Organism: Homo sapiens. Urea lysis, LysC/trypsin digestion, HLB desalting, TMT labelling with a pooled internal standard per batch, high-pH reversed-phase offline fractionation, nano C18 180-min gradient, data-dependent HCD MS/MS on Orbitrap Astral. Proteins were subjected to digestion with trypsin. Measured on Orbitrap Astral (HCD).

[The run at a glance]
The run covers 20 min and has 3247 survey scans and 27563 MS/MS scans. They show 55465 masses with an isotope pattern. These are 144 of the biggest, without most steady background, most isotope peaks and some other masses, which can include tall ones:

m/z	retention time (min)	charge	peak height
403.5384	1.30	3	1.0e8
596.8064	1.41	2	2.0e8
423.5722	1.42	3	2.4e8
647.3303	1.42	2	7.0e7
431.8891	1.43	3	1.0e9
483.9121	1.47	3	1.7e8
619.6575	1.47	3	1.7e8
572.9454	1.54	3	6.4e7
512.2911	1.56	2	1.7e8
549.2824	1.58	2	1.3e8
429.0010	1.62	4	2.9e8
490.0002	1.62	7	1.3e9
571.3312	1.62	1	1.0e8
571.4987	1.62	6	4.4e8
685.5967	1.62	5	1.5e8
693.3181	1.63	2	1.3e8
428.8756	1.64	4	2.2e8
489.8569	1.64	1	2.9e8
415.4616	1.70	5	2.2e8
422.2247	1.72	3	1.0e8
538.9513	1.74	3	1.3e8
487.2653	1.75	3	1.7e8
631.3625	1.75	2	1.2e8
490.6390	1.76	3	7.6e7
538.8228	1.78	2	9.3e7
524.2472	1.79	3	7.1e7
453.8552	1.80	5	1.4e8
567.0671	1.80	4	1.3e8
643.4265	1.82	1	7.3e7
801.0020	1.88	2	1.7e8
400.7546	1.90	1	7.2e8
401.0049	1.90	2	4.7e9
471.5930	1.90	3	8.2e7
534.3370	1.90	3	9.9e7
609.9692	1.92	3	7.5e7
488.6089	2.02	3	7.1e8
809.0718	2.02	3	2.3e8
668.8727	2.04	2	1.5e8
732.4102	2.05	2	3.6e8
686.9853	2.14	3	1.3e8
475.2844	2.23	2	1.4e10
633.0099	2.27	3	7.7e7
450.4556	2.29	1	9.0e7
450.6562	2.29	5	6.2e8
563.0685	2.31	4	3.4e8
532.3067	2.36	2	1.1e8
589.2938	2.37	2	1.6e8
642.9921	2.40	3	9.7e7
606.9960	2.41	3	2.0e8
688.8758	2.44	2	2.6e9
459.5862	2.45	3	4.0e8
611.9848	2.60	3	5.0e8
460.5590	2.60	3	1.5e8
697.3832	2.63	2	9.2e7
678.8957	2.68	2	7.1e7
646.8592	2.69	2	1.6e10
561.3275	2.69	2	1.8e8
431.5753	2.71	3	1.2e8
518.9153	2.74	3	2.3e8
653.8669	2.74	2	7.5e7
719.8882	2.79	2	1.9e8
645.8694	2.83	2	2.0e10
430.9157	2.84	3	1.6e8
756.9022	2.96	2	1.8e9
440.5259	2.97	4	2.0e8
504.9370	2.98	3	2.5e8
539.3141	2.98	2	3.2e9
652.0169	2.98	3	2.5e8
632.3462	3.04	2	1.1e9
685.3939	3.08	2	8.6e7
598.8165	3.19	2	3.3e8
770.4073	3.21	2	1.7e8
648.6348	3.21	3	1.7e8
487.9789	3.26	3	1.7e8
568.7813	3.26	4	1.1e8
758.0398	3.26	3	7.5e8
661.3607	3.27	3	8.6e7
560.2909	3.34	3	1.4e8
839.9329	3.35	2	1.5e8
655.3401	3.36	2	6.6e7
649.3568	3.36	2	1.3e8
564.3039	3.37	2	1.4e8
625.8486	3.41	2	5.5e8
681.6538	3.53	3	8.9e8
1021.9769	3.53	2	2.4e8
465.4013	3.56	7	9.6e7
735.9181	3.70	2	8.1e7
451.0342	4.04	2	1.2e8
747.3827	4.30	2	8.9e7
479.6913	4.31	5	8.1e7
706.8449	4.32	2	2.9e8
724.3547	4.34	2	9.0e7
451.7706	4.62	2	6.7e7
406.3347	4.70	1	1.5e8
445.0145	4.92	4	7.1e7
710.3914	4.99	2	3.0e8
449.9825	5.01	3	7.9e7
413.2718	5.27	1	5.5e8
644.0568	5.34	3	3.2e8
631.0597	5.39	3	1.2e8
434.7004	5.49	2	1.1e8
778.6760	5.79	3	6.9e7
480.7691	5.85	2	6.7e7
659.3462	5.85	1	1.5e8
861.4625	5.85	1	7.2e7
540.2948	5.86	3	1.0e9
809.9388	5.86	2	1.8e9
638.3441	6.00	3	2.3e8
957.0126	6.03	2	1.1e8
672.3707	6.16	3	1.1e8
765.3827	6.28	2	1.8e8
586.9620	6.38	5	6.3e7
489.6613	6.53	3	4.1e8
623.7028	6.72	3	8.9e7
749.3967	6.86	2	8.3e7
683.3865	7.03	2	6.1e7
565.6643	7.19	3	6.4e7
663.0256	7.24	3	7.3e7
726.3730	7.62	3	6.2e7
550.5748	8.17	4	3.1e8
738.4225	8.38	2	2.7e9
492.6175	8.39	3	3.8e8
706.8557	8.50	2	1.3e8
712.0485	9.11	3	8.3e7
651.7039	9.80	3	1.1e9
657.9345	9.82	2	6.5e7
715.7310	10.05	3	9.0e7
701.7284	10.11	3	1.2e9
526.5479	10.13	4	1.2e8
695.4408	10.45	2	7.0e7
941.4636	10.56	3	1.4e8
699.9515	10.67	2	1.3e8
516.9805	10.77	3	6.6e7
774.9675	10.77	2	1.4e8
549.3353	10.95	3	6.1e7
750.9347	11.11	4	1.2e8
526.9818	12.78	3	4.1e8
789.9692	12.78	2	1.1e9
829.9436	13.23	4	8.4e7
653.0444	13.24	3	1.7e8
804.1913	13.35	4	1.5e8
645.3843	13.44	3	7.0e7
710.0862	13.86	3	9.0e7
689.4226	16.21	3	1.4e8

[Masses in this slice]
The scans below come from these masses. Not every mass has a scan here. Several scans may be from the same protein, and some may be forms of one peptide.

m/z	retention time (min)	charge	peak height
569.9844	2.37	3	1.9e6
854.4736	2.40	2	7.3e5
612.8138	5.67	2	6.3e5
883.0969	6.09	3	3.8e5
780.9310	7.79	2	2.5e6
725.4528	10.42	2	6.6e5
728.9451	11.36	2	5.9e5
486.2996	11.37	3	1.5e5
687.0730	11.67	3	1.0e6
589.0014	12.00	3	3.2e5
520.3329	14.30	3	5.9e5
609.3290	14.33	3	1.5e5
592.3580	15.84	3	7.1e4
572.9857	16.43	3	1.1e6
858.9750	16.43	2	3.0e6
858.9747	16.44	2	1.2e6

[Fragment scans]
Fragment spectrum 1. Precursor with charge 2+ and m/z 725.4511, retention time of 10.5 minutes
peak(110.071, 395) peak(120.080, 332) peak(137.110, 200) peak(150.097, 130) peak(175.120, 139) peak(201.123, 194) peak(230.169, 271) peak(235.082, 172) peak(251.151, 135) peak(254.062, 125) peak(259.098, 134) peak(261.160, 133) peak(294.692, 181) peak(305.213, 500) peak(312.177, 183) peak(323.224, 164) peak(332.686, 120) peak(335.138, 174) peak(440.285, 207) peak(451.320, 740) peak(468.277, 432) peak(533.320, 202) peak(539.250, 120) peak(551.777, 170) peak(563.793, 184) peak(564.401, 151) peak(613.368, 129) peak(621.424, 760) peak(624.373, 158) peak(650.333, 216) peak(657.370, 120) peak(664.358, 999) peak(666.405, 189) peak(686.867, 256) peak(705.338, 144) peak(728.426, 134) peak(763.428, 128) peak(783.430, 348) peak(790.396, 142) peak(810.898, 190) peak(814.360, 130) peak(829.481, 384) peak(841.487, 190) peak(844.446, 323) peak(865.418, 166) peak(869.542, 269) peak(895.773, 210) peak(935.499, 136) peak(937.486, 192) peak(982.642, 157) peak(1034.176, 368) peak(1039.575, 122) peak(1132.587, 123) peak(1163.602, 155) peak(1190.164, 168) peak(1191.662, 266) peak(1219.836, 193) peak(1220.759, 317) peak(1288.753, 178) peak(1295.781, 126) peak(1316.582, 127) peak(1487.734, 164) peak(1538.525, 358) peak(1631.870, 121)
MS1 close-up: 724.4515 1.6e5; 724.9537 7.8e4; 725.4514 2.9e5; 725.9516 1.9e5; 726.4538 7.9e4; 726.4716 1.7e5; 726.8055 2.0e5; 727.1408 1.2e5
Proposed sequence: (tmtpro)-YLFTGLK(tmtpro) [75%]
From: Ubiquitin carboxyl-terminal hydrolase 14 (USP14, P54578), if the peptide is right
Ions assigned:
peak(110.071, 395)(n/a) peak(120.080, 332)(immonium F) peak(137.110, 200)(n/a) peak(150.097, 130)(n/a) peak(175.120, 139)(n/a) peak(201.123, 194)(n/a) peak(230.169, 271)(n/a) peak(235.082, 172)(n/a) peak(251.151, 135)(n/a) peak(254.062, 125)(n/a) peak(259.098, 134)(n/a) peak(261.160, 133)(n/a) peak(294.692, 181)(n/a) peak(305.213, 500)(intact tag) peak(312.177, 183)(n/a) peak(323.224, 164)(n/a) peak(332.686, 120)(n/a) peak(335.138, 174)(n/a) peak(440.285, 207)(a1) peak(451.320, 740)(y1) peak(468.277, 432)(b1) peak(533.320, 202)(n/a) peak(539.250, 120)(n/a) peak(551.777, 170)(n/a) peak(563.793, 184)(n/a) peak(564.401, 151)(y2) peak(613.368, 129)(n/a) peak(621.424, 760)(y3) peak(624.373, 158)(n/a) peak(650.333, 216)(n/a) peak(657.370, 120)(n/a) peak(664.358, 999)(n/a) peak(666.405, 189)(n/a) peak(686.867, 256)(n/a) peak(705.338, 144)(n/a) peak(728.426, 134)(b3) peak(763.428, 128)(n/a) peak(783.430, 348)(n/a) peak(790.396, 142)(n/a) peak(810.898, 190)(n/a) peak(814.360, 130)(n/a) peak(829.481, 384)(b4) peak(841.487, 190)(n/a) peak(844.446, 323)(n/a) peak(865.418, 166)(n/a) peak(869.542, 269)(y5) peak(895.773, 210)(n/a) peak(935.499, 136)(n/a) peak(937.486, 192)(n/a) peak(982.642, 157)(y6) peak(1034.176, 368)(n/a) peak(1039.575, 122)(n/a) peak(1132.587, 123)(n/a) peak(1163.602, 155)(n/a) peak(1190.164, 168)(n/a) peak(1191.662, 266)(n/a) peak(1219.836, 193)(n/a) peak(1220.759, 317)(n/a) peak(1288.753, 178)(n/a) peak(1295.781, 126)(n/a) peak(1316.582, 127)(n/a) peak(1487.734, 164)(n/a) peak(1538.525, 358)(n/a) peak(1631.870, 121)(n/a)

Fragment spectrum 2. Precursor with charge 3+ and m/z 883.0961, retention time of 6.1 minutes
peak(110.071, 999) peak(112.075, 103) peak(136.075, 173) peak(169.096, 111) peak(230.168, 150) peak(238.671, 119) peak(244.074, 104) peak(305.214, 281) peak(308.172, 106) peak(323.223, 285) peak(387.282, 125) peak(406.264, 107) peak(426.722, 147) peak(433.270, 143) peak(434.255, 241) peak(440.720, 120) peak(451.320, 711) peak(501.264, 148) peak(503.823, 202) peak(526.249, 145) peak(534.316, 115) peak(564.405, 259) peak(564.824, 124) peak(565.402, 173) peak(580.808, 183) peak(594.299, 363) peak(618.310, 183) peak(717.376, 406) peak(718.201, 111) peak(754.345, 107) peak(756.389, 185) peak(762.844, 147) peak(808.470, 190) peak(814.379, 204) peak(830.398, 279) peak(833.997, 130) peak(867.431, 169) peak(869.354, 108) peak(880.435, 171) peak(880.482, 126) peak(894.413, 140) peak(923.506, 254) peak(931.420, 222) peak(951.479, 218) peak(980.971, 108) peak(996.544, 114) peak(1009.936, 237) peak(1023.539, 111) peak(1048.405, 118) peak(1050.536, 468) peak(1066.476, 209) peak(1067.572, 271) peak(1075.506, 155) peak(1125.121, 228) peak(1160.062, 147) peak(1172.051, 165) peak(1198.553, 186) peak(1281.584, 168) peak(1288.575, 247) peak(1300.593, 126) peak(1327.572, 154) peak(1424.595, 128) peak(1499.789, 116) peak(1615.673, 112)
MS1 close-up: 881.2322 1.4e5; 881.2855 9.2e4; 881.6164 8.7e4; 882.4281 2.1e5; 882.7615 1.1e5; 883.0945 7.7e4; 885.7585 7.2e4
Proposed sequence: (tmtpro)-EPGEYAVHIM(ox)C(cam)DDEDIK(tmtpro) at M+2 [99%]
From: Filamin-B (FLNB, O75369)
Ions assigned:
peak(110.071, 999)(immonium H) peak(112.075, 103)(n/a) peak(136.075, 173)(immonium Y) peak(169.096, 111)(n/a) peak(230.168, 150)(n/a) peak(238.671, 119)(n/a) peak(244.074, 104)(n/a) peak(305.214, 281)(intact tag) peak(308.172, 106)(int AVH) peak(323.223, 285)(n/a) peak(387.282, 125)(n/a) peak(406.264, 107)(a1) peak(426.722, 147)(n/a) peak(433.270, 143)(n/a) peak(434.255, 241)(b1) peak(440.720, 120)(n/a) peak(451.320, 711)(y1) peak(501.264, 148)(n/a) peak(503.823, 202)(n/a) peak(526.249, 145)(n/a) peak(534.316, 115)(n/a) peak(564.405, 259)(y2) peak(564.824, 124)(n/a) peak(565.402, 173)(n/a) peak(580.808, 183)(n/a) peak(594.299, 363)(b8++) peak(618.310, 183)(n/a) peak(717.376, 406)(b4) peak(718.201, 111)(n/a) peak(754.345, 107)(n/a) peak(756.389, 185)(n/a) peak(762.844, 147)(n/a) peak(808.470, 190)(y4) peak(814.379, 204)(n/a) peak(830.398, 279)(n/a) peak(833.997, 130)(n/a) peak(867.431, 169)(n/a) peak(869.354, 108)(n/a) peak(880.435, 171)(b5) peak(880.482, 126)(n/a) peak(894.413, 140)(n/a) peak(923.506, 254)(y5) peak(931.420, 222)(n/a) peak(951.479, 218)(b6) peak(980.971, 108)(n/a) peak(996.544, 114)(n/a) peak(1009.936, 237)(n/a) peak(1023.539, 111)(n/a) peak(1048.405, 118)(n/a) peak(1050.536, 468)(b7) peak(1066.476, 209)(n/a) peak(1067.572, 271)(n/a) peak(1075.506, 155)(n/a) peak(1125.121, 228)(n/a) peak(1160.062, 147)(n/a) peak(1172.051, 165)(n/a) peak(1198.553, 186)(y7) peak(1281.584, 168)(y8-CH4SO) peak(1288.575, 247)(n/a) peak(1300.593, 126)(n/a) peak(1327.572, 154)(y8-H2O) peak(1424.595, 128)(n/a) peak(1499.789, 116)(n/a) peak(1615.673, 112)(n/a)

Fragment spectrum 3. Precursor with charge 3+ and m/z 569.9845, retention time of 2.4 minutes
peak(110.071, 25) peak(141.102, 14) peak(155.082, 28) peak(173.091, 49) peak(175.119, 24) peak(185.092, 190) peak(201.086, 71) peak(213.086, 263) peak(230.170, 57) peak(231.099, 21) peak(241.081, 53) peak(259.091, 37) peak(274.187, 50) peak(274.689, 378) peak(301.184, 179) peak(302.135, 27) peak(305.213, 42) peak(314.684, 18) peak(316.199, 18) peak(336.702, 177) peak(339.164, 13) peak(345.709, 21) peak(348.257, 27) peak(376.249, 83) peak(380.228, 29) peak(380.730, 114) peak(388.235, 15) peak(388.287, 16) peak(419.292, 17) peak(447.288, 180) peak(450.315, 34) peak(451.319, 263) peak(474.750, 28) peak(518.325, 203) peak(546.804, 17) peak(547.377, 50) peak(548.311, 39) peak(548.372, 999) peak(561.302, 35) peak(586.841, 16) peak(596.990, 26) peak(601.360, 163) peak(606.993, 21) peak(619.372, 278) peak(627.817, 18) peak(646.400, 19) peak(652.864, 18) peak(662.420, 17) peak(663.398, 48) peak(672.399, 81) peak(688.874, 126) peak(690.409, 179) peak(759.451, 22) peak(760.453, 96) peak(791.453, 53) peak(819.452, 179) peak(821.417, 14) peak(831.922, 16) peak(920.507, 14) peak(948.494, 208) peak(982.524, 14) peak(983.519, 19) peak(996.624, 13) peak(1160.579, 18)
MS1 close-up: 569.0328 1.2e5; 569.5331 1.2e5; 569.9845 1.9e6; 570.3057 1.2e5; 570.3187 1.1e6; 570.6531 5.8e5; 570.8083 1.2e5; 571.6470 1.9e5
Proposed sequence: (tmtpro)-AAATAEEPDPK(tmtpro) [99%]
From: Nucleosome assembly protein 1-like 4 (NAP1L4, Q99733)
Ions assigned:
peak(110.071, 25)(n/a) peak(141.102, 14)(n/a) peak(155.082, 28)(int AT-H2O) peak(173.091, 49)(int AT) peak(175.119, 24)(n/a) peak(185.092, 190)(int PD-CO) peak(201.086, 71)(int AE) peak(213.086, 263)(int PD) peak(230.170, 57)(n/a) peak(231.099, 21)(int EE-CO) peak(241.081, 53)(int EE-H2O) peak(259.091, 37)(int EE) peak(274.187, 50)(n/a) peak(274.689, 378)(y2++) peak(301.184, 179)(n/a) peak(302.135, 27)(int TAE) peak(305.213, 42)(intact tag) peak(314.684, 18)(n/a) peak(316.199, 18)(n/a) peak(336.702, 177)(n/a) peak(339.164, 13)(n/a) peak(345.709, 21)(n/a) peak(348.257, 27)(a1) peak(376.249, 83)(b1) peak(380.228, 29)(n/a) peak(380.730, 114)(y4++) peak(388.235, 15)(n/a) peak(388.287, 16)(n/a) peak(419.292, 17)(a2) peak(447.288, 180)(b2) peak(450.315, 34)(n/a) peak(451.319, 263)(y1) peak(474.750, 28)(n/a) peak(518.325, 203)(b3) peak(546.804, 17)(n/a) peak(547.377, 50)(n/a) peak(548.311, 39)(n/a) peak(548.372, 999)(y2) peak(561.302, 35)(n/a) peak(586.841, 16)(n/a) peak(596.990, 26)(n/a) peak(601.360, 163)(b4-H2O) peak(606.993, 21)(n/a) peak(619.372, 278)(b4) peak(627.817, 18)(n/a) peak(646.400, 19)(n/a) peak(652.864, 18)(n/a) peak(662.420, 17)(n/a) peak(663.398, 48)(y3) peak(672.399, 81)(b5-H2O) peak(688.874, 126)(n/a) peak(690.409, 179)(b5) peak(759.451, 22)(n/a) peak(760.453, 96)(y4) peak(791.453, 53)(a6) peak(819.452, 179)(b6) peak(821.417, 14)(n/a) peak(831.922, 16)(n/a) peak(920.507, 14)(n/a) peak(948.494, 208)(b7) peak(982.524, 14)(n/a) peak(983.519, 19)(n/a) peak(996.624, 13)(n/a) peak(1160.579, 18)(b9)

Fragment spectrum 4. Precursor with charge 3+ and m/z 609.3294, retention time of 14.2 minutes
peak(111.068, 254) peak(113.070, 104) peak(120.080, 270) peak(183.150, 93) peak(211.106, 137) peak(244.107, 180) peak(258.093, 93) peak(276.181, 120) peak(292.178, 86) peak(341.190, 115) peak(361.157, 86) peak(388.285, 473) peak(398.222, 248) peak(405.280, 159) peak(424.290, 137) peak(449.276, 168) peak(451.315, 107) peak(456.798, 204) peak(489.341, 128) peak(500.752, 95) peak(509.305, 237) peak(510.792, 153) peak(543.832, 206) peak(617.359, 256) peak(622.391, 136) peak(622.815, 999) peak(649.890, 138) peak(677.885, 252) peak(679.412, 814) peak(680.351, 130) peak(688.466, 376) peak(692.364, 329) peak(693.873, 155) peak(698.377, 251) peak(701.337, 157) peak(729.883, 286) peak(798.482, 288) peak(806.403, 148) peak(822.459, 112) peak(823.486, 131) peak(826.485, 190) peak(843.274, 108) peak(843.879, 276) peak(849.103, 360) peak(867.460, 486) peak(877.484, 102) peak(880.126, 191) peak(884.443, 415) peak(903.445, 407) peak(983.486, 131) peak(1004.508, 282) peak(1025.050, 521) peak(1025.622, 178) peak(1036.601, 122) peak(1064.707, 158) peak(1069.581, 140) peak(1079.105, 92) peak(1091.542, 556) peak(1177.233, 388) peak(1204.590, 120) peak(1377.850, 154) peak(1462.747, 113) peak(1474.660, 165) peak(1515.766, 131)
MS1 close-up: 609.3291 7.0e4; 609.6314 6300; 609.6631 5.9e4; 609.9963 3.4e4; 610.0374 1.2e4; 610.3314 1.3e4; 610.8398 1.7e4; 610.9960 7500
Proposed sequence: (tmtpro)-FGLGFPPC(cam)LGGPFR [80%]
From: Trifunctional enzyme subunit alpha, mitochondrial (HADHA, P40939), if the peptide is right
Ions assigned:
peak(111.068, 254)(n/a) peak(113.070, 104)(n/a) peak(120.080, 270)(immonium F) peak(183.150, 93)(n/a) peak(211.106, 137)(n/a) peak(244.107, 180)(n/a) peak(258.093, 93)(n/a) peak(276.181, 120)(n/a) peak(292.178, 86)(n/a) peak(341.190, 115)(n/a) peak(361.157, 86)(n/a) peak(388.285, 473)(n/a) peak(398.222, 248)(n/a) peak(405.280, 159)(n/a) peak(424.290, 137)(a1) peak(449.276, 168)(n/a) peak(451.315, 107)(n/a) peak(456.798, 204)(n/a) peak(489.341, 128)(n/a) peak(500.752, 95)(y9++) peak(509.305, 237)(b2) peak(510.792, 153)(n/a) peak(543.832, 206)(n/a) peak(617.359, 256)(n/a) peak(622.391, 136)(b3) peak(622.815, 999)(n/a) peak(649.890, 138)(n/a) peak(677.885, 252)(n/a) peak(679.412, 814)(b4) peak(680.351, 130)(n/a) peak(688.466, 376)(n/a) peak(692.364, 329)(n/a) peak(693.873, 155)(n/a) peak(698.377, 251)(n/a) peak(701.337, 157)(n/a) peak(729.883, 286)(n/a) peak(798.482, 288)(a5) peak(806.403, 148)(y7) peak(822.459, 112)(n/a) peak(823.486, 131)(n/a) peak(826.485, 190)(b5) peak(843.274, 108)(n/a) peak(843.879, 276)(n/a) peak(849.103, 360)(n/a) peak(867.460, 486)(n/a) peak(877.484, 102)(n/a) peak(880.126, 191)(n/a) peak(884.443, 415)(n/a) peak(903.445, 407)(y8) peak(983.486, 131)(y9-NH3) peak(1004.508, 282)(n/a) peak(1025.050, 521)(n/a) peak(1025.622, 178)(n/a) peak(1036.601, 122)(n/a) peak(1064.707, 158)(n/a) peak(1069.581, 140)(n/a) peak(1079.105, 92)(n/a) peak(1091.542, 556)(n/a) peak(1177.233, 388)(n/a) peak(1204.590, 120)(y11) peak(1377.850, 154)(n/a) peak(1462.747, 113)(n/a) peak(1474.660, 165)(n/a) peak(1515.766, 131)(n/a)

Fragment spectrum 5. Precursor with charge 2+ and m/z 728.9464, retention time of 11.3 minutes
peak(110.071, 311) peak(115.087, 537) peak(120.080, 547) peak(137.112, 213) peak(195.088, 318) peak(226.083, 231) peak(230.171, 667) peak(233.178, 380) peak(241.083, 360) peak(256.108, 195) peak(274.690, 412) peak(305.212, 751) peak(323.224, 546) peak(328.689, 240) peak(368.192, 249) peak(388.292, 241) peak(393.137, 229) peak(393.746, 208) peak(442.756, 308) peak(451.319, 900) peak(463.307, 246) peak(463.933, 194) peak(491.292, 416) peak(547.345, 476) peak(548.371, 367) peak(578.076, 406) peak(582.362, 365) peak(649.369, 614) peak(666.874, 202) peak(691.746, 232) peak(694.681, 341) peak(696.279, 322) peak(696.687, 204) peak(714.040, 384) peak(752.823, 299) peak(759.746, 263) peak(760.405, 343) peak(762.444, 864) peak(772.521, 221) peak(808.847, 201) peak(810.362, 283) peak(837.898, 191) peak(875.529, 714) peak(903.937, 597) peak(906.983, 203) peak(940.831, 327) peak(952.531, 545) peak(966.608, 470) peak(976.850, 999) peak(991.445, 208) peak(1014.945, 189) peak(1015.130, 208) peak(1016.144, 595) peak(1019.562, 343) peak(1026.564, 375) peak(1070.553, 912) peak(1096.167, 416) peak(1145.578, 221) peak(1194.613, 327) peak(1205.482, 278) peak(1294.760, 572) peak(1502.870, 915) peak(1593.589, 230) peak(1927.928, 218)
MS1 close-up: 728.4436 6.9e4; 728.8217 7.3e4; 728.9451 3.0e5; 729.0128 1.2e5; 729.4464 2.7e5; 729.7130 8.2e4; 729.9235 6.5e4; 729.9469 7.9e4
Proposed sequence: (tmtpro)-WGTLLMK(tmtpro) [98%]
From: Anoctamin-10 (ANO10, Q9NW15)
Ions assigned:
peak(110.071, 311)(n/a) peak(115.087, 537)(n/a) peak(120.080, 547)(n/a) peak(137.112, 213)(n/a) peak(195.088, 318)(n/a) peak(226.083, 231)(n/a) peak(230.171, 667)(n/a) peak(233.178, 380)(n/a) peak(241.083, 360)(n/a) peak(256.108, 195)(n/a) peak(274.690, 412)(n/a) peak(305.212, 751)(intact tag) peak(323.224, 546)(n/a) peak(328.689, 240)(n/a) peak(368.192, 249)(n/a) peak(388.292, 241)(n/a) peak(393.137, 229)(n/a) peak(393.746, 208)(n/a) peak(442.756, 308)(n/a) peak(451.319, 900)(y1) peak(463.307, 246)(n/a) peak(463.933, 194)(n/a) peak(491.292, 416)(b1) peak(547.345, 476)(n/a) peak(548.371, 367)(n/a) peak(578.076, 406)(n/a) peak(582.362, 365)(y2) peak(649.369, 614)(b3) peak(666.874, 202)(n/a) peak(691.746, 232)(n/a) peak(694.681, 341)(n/a) peak(696.279, 322)(n/a) peak(696.687, 204)(n/a) peak(714.040, 384)(n/a) peak(752.823, 299)(n/a) peak(759.746, 263)(n/a) peak(760.405, 343)(n/a) peak(762.444, 864)(b4) peak(772.521, 221)(n/a) peak(808.847, 201)(n/a) peak(810.362, 283)(n/a) peak(837.898, 191)(n/a) peak(875.529, 714)(b5) peak(903.937, 597)(n/a) peak(906.983, 203)(n/a) peak(940.831, 327)(n/a) peak(952.531, 545)(n/a) peak(966.608, 470)(y6) peak(976.850, 999)(n/a) peak(991.445, 208)(n/a) peak(1014.945, 189)(n/a) peak(1015.130, 208)(n/a) peak(1016.144, 595)(n/a) peak(1019.562, 343)(n/a) peak(1026.564, 375)(n/a) peak(1070.553, 912)(n/a) peak(1096.167, 416)(n/a) peak(1145.578, 221)(n/a) peak(1194.613, 327)(n/a) peak(1205.482, 278)(n/a) peak(1294.760, 572)(n/a) peak(1502.870, 915)(n/a) peak(1593.589, 230)(n/a) peak(1927.928, 218)(n/a)

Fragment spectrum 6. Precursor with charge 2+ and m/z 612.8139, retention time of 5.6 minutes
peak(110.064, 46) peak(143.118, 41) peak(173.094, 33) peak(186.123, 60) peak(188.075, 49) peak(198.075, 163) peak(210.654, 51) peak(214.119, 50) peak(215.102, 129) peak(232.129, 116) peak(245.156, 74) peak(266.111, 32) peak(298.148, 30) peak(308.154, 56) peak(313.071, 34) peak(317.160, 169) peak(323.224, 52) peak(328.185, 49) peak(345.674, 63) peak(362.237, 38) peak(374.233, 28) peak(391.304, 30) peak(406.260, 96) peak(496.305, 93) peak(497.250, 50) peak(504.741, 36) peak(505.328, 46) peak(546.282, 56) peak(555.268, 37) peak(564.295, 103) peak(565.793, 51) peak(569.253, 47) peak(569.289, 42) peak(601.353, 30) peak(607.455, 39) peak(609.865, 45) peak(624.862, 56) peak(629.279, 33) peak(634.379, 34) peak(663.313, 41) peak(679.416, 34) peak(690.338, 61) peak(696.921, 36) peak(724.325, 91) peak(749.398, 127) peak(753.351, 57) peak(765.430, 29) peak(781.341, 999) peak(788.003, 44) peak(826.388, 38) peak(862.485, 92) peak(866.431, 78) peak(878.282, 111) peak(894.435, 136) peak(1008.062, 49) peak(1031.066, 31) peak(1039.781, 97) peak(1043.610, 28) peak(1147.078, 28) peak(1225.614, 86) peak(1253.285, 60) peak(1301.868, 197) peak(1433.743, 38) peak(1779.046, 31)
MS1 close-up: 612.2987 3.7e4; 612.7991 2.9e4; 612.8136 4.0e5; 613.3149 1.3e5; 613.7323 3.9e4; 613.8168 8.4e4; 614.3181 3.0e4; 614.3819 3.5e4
Proposed sequence: (tmtpro)-GSDC(cam)GIVNV [99%]
From: Alpha-aminoadipic semialdehyde dehydrogenase (ALDH7A1, P49419)
Ions assigned:
peak(110.064, 46)(n/a) peak(143.118, 41)(n/a) peak(173.094, 33)(n/a) peak(186.123, 60)(n/a) peak(188.075, 49)(n/a) peak(198.075, 163)(n/a) peak(210.654, 51)(n/a) peak(214.119, 50)(y2-H2O) peak(215.102, 129)(y2-NH3) peak(232.129, 116)(y2) peak(245.156, 74)(n/a) peak(266.111, 32)(n/a) peak(298.148, 30)(n/a) peak(308.154, 56)(n/a) peak(313.071, 34)(n/a) peak(317.160, 169)(n/a) peak(323.224, 52)(n/a) peak(328.185, 49)(n/a) peak(345.674, 63)(n/a) peak(362.237, 38)(b1) peak(374.233, 28)(n/a) peak(391.304, 30)(n/a) peak(406.260, 96)(n/a) peak(496.305, 93)(n/a) peak(497.250, 50)(n/a) peak(504.741, 36)(n/a) peak(505.328, 46)(n/a) peak(546.282, 56)(b3-H2O) peak(555.268, 37)(n/a) peak(564.295, 103)(b3) peak(565.793, 51)(n/a) peak(569.253, 47)(n/a) peak(569.289, 42)(n/a) peak(601.353, 30)(n/a) peak(607.455, 39)(n/a) peak(609.865, 45)(n/a) peak(624.862, 56)(n/a) peak(629.279, 33)(n/a) peak(634.379, 34)(n/a) peak(663.313, 41)(n/a) peak(679.416, 34)(n/a) peak(690.338, 61)(n/a) peak(696.921, 36)(n/a) peak(724.325, 91)(b4) peak(749.398, 127)(n/a) peak(753.351, 57)(a5) peak(765.430, 29)(n/a) peak(781.341, 999)(b5) peak(788.003, 44)(n/a) peak(826.388, 38)(n/a) peak(862.485, 92)(n/a) peak(866.431, 78)(a6) peak(878.282, 111)(n/a) peak(894.435, 136)(b6) peak(1008.062, 49)(n/a) peak(1031.066, 31)(n/a) peak(1039.781, 97)(n/a) peak(1043.610, 28)(n/a) peak(1147.078, 28)(n/a) peak(1225.614, 86)(n/a) peak(1253.285, 60)(n/a) peak(1301.868, 197)(n/a) peak(1433.743, 38)(n/a) peak(1779.046, 31)(n/a)

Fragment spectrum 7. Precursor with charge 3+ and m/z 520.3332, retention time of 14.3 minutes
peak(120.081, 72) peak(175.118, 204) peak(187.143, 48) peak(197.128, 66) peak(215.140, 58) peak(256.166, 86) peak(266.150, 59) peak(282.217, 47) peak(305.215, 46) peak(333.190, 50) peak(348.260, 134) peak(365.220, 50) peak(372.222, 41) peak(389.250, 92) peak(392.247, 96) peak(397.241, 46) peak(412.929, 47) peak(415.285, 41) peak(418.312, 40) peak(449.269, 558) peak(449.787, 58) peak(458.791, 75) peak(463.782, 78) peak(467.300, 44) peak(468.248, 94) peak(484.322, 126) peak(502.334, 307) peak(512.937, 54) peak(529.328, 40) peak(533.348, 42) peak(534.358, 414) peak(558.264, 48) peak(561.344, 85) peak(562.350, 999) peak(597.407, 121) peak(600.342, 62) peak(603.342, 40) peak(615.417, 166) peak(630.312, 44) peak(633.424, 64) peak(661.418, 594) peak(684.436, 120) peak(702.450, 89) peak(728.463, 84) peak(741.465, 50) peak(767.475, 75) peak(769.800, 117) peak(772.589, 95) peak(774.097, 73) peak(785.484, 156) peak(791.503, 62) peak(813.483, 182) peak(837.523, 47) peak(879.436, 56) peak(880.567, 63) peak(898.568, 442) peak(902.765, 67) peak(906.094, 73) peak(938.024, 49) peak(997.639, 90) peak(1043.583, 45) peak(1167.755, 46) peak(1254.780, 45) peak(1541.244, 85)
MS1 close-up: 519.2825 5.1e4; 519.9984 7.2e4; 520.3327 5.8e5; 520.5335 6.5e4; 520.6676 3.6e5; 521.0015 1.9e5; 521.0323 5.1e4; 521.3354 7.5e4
Proposed sequence: (tmtpro)-SGLVLT(-h2o)SILTLR [70%] or (tmtpro)-SGLVLTS(-h2o)ILTLR [15%]
Positional isomers that this scan does not fully resolve.
From: Myelin-associated glycoprotein (MAG, P20916)
Ions assigned (top candidate):
peak(120.081, 72)(n/a) peak(175.118, 204)(y1) peak(187.143, 48)(int LT-CO) peak(197.128, 66)(int LT(-h2o)) peak(215.140, 58)(int LT) peak(256.166, 86)(n/a) peak(266.150, 59)(n/a) peak(282.217, 47)(n/a) peak(305.215, 46)(intact tag) peak(333.190, 50)(n/a) peak(348.260, 134)(n/a) peak(365.220, 50)(n/a) peak(372.222, 41)(y3-NH3) peak(389.250, 92)(y3) peak(392.247, 96)(b1) peak(397.241, 46)(int LT(-h2o)SI) peak(412.929, 47)(n/a) peak(415.285, 41)(n/a) peak(418.312, 40)(n/a) peak(449.269, 558)(b2) peak(449.787, 58)(y8++) peak(458.791, 75)(n/a) peak(463.782, 78)(n/a) peak(467.300, 44)(n/a) peak(468.248, 94)(n/a) peak(484.322, 126)(y4-H2O) peak(502.334, 307)(y4) peak(512.937, 54)(n/a) peak(529.328, 40)(n/a) peak(533.348, 42)(n/a) peak(534.358, 414)(a3) peak(558.264, 48)(n/a) peak(561.344, 85)(n/a) peak(562.350, 999)(b3) peak(597.407, 121)(y5-H2O) peak(600.342, 62)(n/a) peak(603.342, 40)(n/a) peak(615.417, 166)(y5) peak(630.312, 44)(n/a) peak(633.424, 64)(a4) peak(661.418, 594)(b4) peak(684.436, 120)(y6-H2O) peak(702.450, 89)(y6) peak(728.463, 84)(n/a) peak(741.465, 50)(n/a) peak(767.475, 75)(y7-H2O) peak(769.800, 117)(n/a) peak(772.589, 95)(n/a) peak(774.097, 73)(n/a) peak(785.484, 156)(y7) peak(791.503, 62)(n/a) peak(813.483, 182)(n/a) peak(837.523, 47)(n/a) peak(879.436, 56)(n/a) peak(880.567, 63)(y8-H2O) peak(898.568, 442)(y8) peak(902.765, 67)(n/a) peak(906.094, 73)(n/a) peak(938.024, 49)(n/a) peak(997.639, 90)(y9) peak(1043.583, 45)(n/a) peak(1167.755, 46)(y11) peak(1254.780, 45)(n/a) peak(1541.244, 85)(n/a)

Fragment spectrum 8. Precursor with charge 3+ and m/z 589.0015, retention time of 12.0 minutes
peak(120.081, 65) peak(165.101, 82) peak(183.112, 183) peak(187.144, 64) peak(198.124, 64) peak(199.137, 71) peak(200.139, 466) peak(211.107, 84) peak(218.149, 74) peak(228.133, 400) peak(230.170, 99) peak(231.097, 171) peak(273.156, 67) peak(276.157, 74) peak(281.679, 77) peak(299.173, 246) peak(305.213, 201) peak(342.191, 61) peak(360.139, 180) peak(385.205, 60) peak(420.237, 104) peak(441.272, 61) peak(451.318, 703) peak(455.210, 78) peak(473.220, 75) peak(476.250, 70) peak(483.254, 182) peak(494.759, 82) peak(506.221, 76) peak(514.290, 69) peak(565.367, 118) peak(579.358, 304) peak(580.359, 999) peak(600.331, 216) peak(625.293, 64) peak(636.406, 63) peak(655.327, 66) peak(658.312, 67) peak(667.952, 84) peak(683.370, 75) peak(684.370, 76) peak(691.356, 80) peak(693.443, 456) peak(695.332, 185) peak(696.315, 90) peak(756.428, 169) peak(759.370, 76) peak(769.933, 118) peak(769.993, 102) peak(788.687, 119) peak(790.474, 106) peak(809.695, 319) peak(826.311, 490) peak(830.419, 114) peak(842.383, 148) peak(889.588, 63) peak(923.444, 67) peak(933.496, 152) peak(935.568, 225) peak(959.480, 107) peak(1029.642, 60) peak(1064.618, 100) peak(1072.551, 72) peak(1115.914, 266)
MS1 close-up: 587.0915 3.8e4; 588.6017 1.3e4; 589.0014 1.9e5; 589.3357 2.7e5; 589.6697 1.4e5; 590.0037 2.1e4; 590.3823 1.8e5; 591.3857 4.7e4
Proposed sequence: NLATTVTEEILEK(tmtpro) [99%]
From: Heterogeneous nuclear ribonucleoprotein R (HNRNPR, O43390)
Ions assigned:
peak(120.081, 65)(n/a) peak(165.101, 82)(n/a) peak(183.112, 183)(n/a) peak(187.144, 64)(n/a) peak(198.124, 64)(n/a) peak(199.137, 71)(n/a) peak(200.139, 466)(a2) peak(211.107, 84)(b2-NH3) peak(218.149, 74)(n/a) peak(228.133, 400)(b2) peak(230.170, 99)(n/a) peak(231.097, 171)(int TE) peak(273.156, 67)(n/a) peak(276.157, 74)(n/a) peak(281.679, 77)(y2-H2O++) peak(299.173, 246)(b3) peak(305.213, 201)(intact tag) peak(342.191, 61)(n/a) peak(360.139, 180)(int TEE) peak(385.205, 60)(n/a) peak(420.237, 104)(n/a) peak(441.272, 61)(n/a) peak(451.318, 703)(y1) peak(455.210, 78)(n/a) peak(473.220, 75)(int TEEI) peak(476.250, 70)(n/a) peak(483.254, 182)(b5-H2O) peak(494.759, 82)(n/a) peak(506.221, 76)(n/a) peak(514.290, 69)(n/a) peak(565.367, 118)(n/a) peak(579.358, 304)(n/a) peak(580.359, 999)(y2) peak(600.331, 216)(b6) peak(625.293, 64)(n/a) peak(636.406, 63)(n/a) peak(655.327, 66)(n/a) peak(658.312, 67)(n/a) peak(667.952, 84)(n/a) peak(683.370, 75)(b7-H2O) peak(684.370, 76)(n/a) peak(691.356, 80)(n/a) peak(693.443, 456)(y3) peak(695.332, 185)(n/a) peak(696.315, 90)(n/a) peak(756.428, 169)(n/a) peak(759.370, 76)(n/a) peak(769.933, 118)(n/a) peak(769.993, 102)(n/a) peak(788.687, 119)(n/a) peak(790.474, 106)(n/a) peak(809.695, 319)(n/a) peak(826.311, 490)(n/a) peak(830.419, 114)(b8) peak(842.383, 148)(n/a) peak(889.588, 63)(n/a) peak(923.444, 67)(n/a) peak(933.496, 152)(n/a) peak(935.568, 225)(y5) peak(959.480, 107)(n/a) peak(1029.642, 60)(n/a) peak(1064.618, 100)(y6) peak(1072.551, 72)(b10) peak(1115.914, 266)(n/a)

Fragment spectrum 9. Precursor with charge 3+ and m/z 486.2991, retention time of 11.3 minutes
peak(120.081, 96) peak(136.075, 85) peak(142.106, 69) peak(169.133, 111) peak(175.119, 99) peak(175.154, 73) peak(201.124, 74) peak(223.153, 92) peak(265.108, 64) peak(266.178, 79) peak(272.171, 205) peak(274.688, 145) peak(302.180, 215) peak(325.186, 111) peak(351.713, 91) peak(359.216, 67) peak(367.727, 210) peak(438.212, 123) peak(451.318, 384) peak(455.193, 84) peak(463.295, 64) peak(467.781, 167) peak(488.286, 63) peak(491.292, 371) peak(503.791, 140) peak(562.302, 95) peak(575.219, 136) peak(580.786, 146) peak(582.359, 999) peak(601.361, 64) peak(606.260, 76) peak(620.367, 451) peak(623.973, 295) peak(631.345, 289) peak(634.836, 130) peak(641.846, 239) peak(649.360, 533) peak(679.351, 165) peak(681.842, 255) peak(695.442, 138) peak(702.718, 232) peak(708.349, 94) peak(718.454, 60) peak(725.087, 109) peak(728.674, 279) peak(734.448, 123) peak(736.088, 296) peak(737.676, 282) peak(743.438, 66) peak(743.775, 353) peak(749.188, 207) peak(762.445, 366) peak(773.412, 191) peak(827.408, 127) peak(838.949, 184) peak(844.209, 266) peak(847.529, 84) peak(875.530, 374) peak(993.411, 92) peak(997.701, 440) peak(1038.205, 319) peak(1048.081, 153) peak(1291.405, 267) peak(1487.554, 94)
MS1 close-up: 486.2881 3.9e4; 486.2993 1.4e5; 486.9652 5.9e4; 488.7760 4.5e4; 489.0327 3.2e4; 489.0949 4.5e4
Same neutral mass as scan 5, in a different charge state and at about the same time. Shared peaks include scan 5's b1, b3, b4, b5, y1 and y2.
Proposed sequence: (tmtpro)-WGTLLMK(tmtpro) [98%]
From: Anoctamin-10 (ANO10, Q9NW15)
Ions assigned:
peak(120.081, 96)(n/a) peak(136.075, 85)(n/a) peak(142.106, 69)(n/a) peak(169.133, 111)(n/a) peak(175.119, 99)(n/a) peak(175.154, 73)(n/a) peak(201.124, 74)(n/a) peak(223.153, 92)(n/a) peak(265.108, 64)(n/a) peak(266.178, 79)(n/a) peak(272.171, 205)(n/a) peak(274.688, 145)(n/a) peak(302.180, 215)(n/a) peak(325.186, 111)(n/a) peak(351.713, 91)(n/a) peak(359.216, 67)(n/a) peak(367.727, 210)(n/a) peak(438.212, 123)(n/a) peak(451.318, 384)(y1) peak(455.193, 84)(n/a) peak(463.295, 64)(a1) peak(467.781, 167)(n/a) peak(488.286, 63)(n/a) peak(491.292, 371)(b1) peak(503.791, 140)(n/a) peak(562.302, 95)(n/a) peak(575.219, 136)(n/a) peak(580.786, 146)(n/a) peak(582.359, 999)(y2) peak(601.361, 64)(n/a) peak(606.260, 76)(n/a) peak(620.367, 451)(n/a) peak(623.973, 295)(n/a) peak(631.345, 289)(b3-H2O) peak(634.836, 130)(n/a) peak(641.846, 239)(n/a) peak(649.360, 533)(b3) peak(679.351, 165)(n/a) peak(681.842, 255)(n/a) peak(695.442, 138)(y3) peak(702.718, 232)(n/a) peak(708.349, 94)(n/a) peak(718.454, 60)(n/a) peak(725.087, 109)(n/a) peak(728.674, 279)(n/a) peak(734.448, 123)(a4) peak(736.088, 296)(n/a) peak(737.676, 282)(n/a) peak(743.438, 66)(n/a) peak(743.775, 353)(n/a) peak(749.188, 207)(n/a) peak(762.445, 366)(b4) peak(773.412, 191)(n/a) peak(827.408, 127)(n/a) peak(838.949, 184)(n/a) peak(844.209, 266)(n/a) peak(847.529, 84)(a5) peak(875.530, 374)(b5) peak(993.411, 92)(n/a) peak(997.701, 440)(n/a) peak(1038.205, 319)(n/a) peak(1048.081, 153)(n/a) peak(1291.405, 267)(n/a) peak(1487.554, 94)(n/a)

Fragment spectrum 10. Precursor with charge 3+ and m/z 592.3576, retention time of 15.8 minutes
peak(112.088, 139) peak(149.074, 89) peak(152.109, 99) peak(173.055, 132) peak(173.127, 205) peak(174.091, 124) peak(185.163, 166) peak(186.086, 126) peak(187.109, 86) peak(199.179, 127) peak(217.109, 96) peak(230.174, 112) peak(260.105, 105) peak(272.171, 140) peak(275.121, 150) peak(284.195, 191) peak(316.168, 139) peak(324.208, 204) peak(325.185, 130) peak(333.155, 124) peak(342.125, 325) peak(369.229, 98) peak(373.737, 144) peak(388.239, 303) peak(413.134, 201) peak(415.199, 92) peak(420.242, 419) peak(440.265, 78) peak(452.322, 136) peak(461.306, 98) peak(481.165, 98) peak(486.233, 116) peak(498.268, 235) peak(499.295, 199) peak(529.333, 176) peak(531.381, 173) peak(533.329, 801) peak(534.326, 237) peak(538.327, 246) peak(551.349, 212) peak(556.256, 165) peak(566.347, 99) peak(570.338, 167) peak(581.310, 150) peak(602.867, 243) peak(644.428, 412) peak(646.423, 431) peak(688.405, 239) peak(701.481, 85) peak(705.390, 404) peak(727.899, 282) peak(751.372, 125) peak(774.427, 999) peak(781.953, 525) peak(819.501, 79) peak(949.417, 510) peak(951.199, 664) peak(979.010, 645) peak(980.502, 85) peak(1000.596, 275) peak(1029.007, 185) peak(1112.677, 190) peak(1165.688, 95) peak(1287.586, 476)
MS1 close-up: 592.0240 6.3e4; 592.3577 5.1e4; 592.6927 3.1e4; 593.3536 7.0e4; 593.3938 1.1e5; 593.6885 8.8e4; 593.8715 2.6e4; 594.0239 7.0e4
Proposed sequence: none found

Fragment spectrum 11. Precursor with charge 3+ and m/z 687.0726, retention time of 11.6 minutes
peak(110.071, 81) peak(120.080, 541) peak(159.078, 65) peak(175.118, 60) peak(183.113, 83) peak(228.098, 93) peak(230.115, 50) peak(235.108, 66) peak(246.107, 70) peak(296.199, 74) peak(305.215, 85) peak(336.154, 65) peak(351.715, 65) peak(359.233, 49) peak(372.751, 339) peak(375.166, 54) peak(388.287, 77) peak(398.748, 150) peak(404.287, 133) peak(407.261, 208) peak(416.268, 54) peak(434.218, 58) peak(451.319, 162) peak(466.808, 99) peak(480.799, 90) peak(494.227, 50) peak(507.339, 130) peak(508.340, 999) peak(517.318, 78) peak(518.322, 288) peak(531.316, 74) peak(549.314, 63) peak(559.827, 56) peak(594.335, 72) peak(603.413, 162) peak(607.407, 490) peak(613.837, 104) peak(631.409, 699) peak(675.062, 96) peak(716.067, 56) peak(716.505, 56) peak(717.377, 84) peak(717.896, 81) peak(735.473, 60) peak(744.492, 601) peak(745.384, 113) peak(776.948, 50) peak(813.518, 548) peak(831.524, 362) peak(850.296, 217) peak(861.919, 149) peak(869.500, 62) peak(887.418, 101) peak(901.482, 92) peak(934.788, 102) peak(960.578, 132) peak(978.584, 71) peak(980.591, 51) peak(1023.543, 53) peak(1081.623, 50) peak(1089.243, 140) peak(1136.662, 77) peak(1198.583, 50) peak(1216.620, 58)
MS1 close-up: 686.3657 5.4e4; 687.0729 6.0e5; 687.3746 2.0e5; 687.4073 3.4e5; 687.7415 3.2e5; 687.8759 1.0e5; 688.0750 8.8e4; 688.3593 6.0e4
Proposed sequence: (tmtpro)-VNLLSFTGSTQVGK(tmtpro) [99%]
From: Alpha-aminoadipic semialdehyde dehydrogenase (ALDH7A1, P49419)
Ions assigned:
peak(110.071, 81)(n/a) peak(120.080, 541)(immonium F) peak(159.078, 65)(int TG) peak(175.118, 60)(n/a) peak(183.113, 83)(n/a) peak(228.098, 93)(int TGS-H2O) peak(230.115, 50)(int TQ) peak(235.108, 66)(int SF) peak(246.107, 70)(int TGS) peak(296.199, 74)(n/a) peak(305.215, 85)(intact tag) peak(336.154, 65)(int SFT) peak(351.715, 65)(n/a) peak(359.233, 49)(n/a) peak(372.751, 339)(n/a) peak(375.166, 54)(n/a) peak(388.287, 77)(n/a) peak(398.748, 150)(n/a) peak(404.287, 133)(n/a) peak(407.261, 208)(n/a) peak(416.268, 54)(n/a) peak(434.218, 58)(n/a) peak(451.319, 162)(y1) peak(466.808, 99)(n/a) peak(480.799, 90)(n/a) peak(494.227, 50)(n/a) peak(507.339, 130)(n/a) peak(508.340, 999)(y2) peak(517.318, 78)(n/a) peak(518.322, 288)(b2) peak(531.316, 74)(n/a) peak(549.314, 63)(n/a) peak(559.827, 56)(n/a) peak(594.335, 72)(n/a) peak(603.413, 162)(a3) peak(607.407, 490)(y3) peak(613.837, 104)(n/a) peak(631.409, 699)(b3) peak(675.062, 96)(n/a) peak(716.067, 56)(n/a) peak(716.505, 56)(n/a) peak(717.377, 84)(n/a) peak(717.896, 81)(n/a) peak(735.473, 60)(y4) peak(744.492, 601)(b4) peak(745.384, 113)(n/a) peak(776.948, 50)(n/a) peak(813.518, 548)(b5-H2O) peak(831.524, 362)(b5) peak(850.296, 217)(n/a) peak(861.919, 149)(n/a) peak(869.500, 62)(n/a) peak(887.418, 101)(n/a) peak(901.482, 92)(n/a) peak(934.788, 102)(n/a) peak(960.578, 132)(b6-H2O) peak(978.584, 71)(b6) peak(980.591, 51)(n/a) peak(1023.543, 53)(n/a) peak(1081.623, 50)(y8) peak(1089.243, 140)(n/a) peak(1136.662, 77)(b8) peak(1198.583, 50)(n/a) peak(1216.620, 58)(n/a)

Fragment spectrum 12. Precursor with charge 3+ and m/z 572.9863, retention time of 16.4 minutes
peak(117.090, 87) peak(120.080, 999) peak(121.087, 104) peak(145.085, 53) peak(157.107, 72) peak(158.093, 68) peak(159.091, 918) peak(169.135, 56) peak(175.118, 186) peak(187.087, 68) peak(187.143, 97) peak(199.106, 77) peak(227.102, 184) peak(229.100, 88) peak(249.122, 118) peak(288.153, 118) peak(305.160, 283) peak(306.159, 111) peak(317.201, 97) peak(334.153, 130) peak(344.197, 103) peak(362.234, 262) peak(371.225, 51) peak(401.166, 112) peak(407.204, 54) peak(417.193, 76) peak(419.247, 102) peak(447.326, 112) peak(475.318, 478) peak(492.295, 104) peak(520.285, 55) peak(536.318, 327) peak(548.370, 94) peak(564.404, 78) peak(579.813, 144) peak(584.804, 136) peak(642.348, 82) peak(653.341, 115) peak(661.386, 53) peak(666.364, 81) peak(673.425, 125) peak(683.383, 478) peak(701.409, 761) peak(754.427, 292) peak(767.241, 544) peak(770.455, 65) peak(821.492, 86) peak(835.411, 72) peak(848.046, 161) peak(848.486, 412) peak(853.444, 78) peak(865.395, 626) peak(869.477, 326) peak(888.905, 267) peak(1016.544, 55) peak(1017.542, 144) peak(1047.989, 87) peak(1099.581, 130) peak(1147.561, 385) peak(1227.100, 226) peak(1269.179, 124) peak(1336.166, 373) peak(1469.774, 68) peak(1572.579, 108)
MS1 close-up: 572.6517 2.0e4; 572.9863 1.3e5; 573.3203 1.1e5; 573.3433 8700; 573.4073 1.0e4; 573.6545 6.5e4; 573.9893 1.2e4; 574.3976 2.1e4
Proposed sequence: (tmtpro)-GIPEFWFTIFR [99%]
From: Nucleosome assembly protein 1-like 4 (NAP1L4, Q99733)
Ions assigned:
peak(117.090, 87)(n/a) peak(120.080, 999)(immonium F) peak(121.087, 104)(n/a) peak(145.085, 53)(n/a) peak(157.107, 72)(y1-H2O) peak(158.093, 68)(y1-NH3) peak(159.091, 918)(immonium W) peak(169.135, 56)(n/a) peak(175.118, 186)(y1) peak(187.087, 68)(n/a) peak(187.143, 97)(n/a) peak(199.106, 77)(int PE-CO) peak(227.102, 184)(int PE) peak(229.100, 88)(n/a) peak(249.122, 118)(int FT) peak(288.153, 118)(n/a) peak(305.160, 283)(y2-NH3) peak(306.159, 111)(int FW-CO) peak(317.201, 97)(n/a) peak(334.153, 130)(int FW) peak(344.197, 103)(n/a) peak(362.234, 262)(b1) peak(371.225, 51)(n/a) peak(401.166, 112)(n/a) peak(407.204, 54)(n/a) peak(417.193, 76)(n/a) peak(419.247, 102)(n/a) peak(447.326, 112)(a2) peak(475.318, 478)(b2) peak(492.295, 104)(n/a) peak(520.285, 55)(n/a) peak(536.318, 327)(y4) peak(548.370, 94)(n/a) peak(564.404, 78)(n/a) peak(579.813, 144)(n/a) peak(584.804, 136)(n/a) peak(642.348, 82)(n/a) peak(653.341, 115)(n/a) peak(661.386, 53)(n/a) peak(666.364, 81)(y5-NH3) peak(673.425, 125)(n/a) peak(683.383, 478)(y5) peak(701.409, 761)(b4) peak(754.427, 292)(n/a) peak(767.241, 544)(n/a) peak(770.455, 65)(n/a) peak(821.492, 86)(n/a) peak(835.411, 72)(n/a) peak(848.046, 161)(n/a) peak(848.486, 412)(b5) peak(853.444, 78)(n/a) peak(865.395, 626)(n/a) peak(869.477, 326)(y6) peak(888.905, 267)(n/a) peak(1016.544, 55)(y7) peak(1017.542, 144)(n/a) peak(1047.989, 87)(n/a) peak(1099.581, 130)(n/a) peak(1147.561, 385)(n/a) peak(1227.100, 226)(n/a) peak(1269.179, 124)(n/a) peak(1336.166, 373)(n/a) peak(1469.774, 68)(n/a) peak(1572.579, 108)(n/a)

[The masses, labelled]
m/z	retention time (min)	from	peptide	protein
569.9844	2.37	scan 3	(tmtpro)-AAATAEEPDPK(tmtpro)	NAP1L4
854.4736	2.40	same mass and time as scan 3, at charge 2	(tmtpro)-AAATAEEPDPK(tmtpro)	NAP1L4
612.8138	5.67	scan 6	(tmtpro)-GSDC(cam)GIVNV	ALDH7A1
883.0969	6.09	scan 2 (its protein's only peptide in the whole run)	(tmtpro)-EPGEYAVHIM(ox)C(cam)DDEDIK(tmtpro) at M+2	FLNB (rests on one peptide)
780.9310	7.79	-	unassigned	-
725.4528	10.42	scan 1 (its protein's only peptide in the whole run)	(tmtpro)-YLFTGLK(tmtpro) (uncertain)	USP14, if the peptide is right (rests on one peptide)
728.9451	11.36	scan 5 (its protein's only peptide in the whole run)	(tmtpro)-WGTLLMK(tmtpro)	ANO10 (rests on one peptide)
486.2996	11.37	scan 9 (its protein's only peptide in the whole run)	(tmtpro)-WGTLLMK(tmtpro)	ANO10 (rests on one peptide)
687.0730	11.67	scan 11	(tmtpro)-VNLLSFTGSTQVGK(tmtpro)	ALDH7A1
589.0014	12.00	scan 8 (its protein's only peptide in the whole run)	NLATTVTEEILEK(tmtpro)	HNRNPR (rests on one peptide)
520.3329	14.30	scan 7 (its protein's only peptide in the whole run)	(tmtpro)-SGLVLT(-h2o)SILTLR (site uncertain)	MAG (rests on one peptide)
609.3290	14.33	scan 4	(tmtpro)-FGLGFPPC(cam)LGGPFR (uncertain)	HADHA, if the peptide is right
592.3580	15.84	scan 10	unassigned	-
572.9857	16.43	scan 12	(tmtpro)-GIPEFWFTIFR	NAP1L4
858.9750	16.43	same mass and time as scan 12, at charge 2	(tmtpro)-GIPEFWFTIFR	NAP1L4
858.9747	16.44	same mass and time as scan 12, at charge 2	(tmtpro)-GIPEFWFTIFR	NAP1L4

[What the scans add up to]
- Scans 3 and 12: 2 peptides of Nucleosome assembly protein 1-like 4 (NAP1L4, Q99733). These scans cover residues 147-168 of its 375 residues.
- Scans 6 and 11: 2 peptides of Alpha-aminoadipic semialdehyde dehydrogenase (ALDH7A1, P49419). These scans cover residues 267-280 and 475-483 of its 539 residues.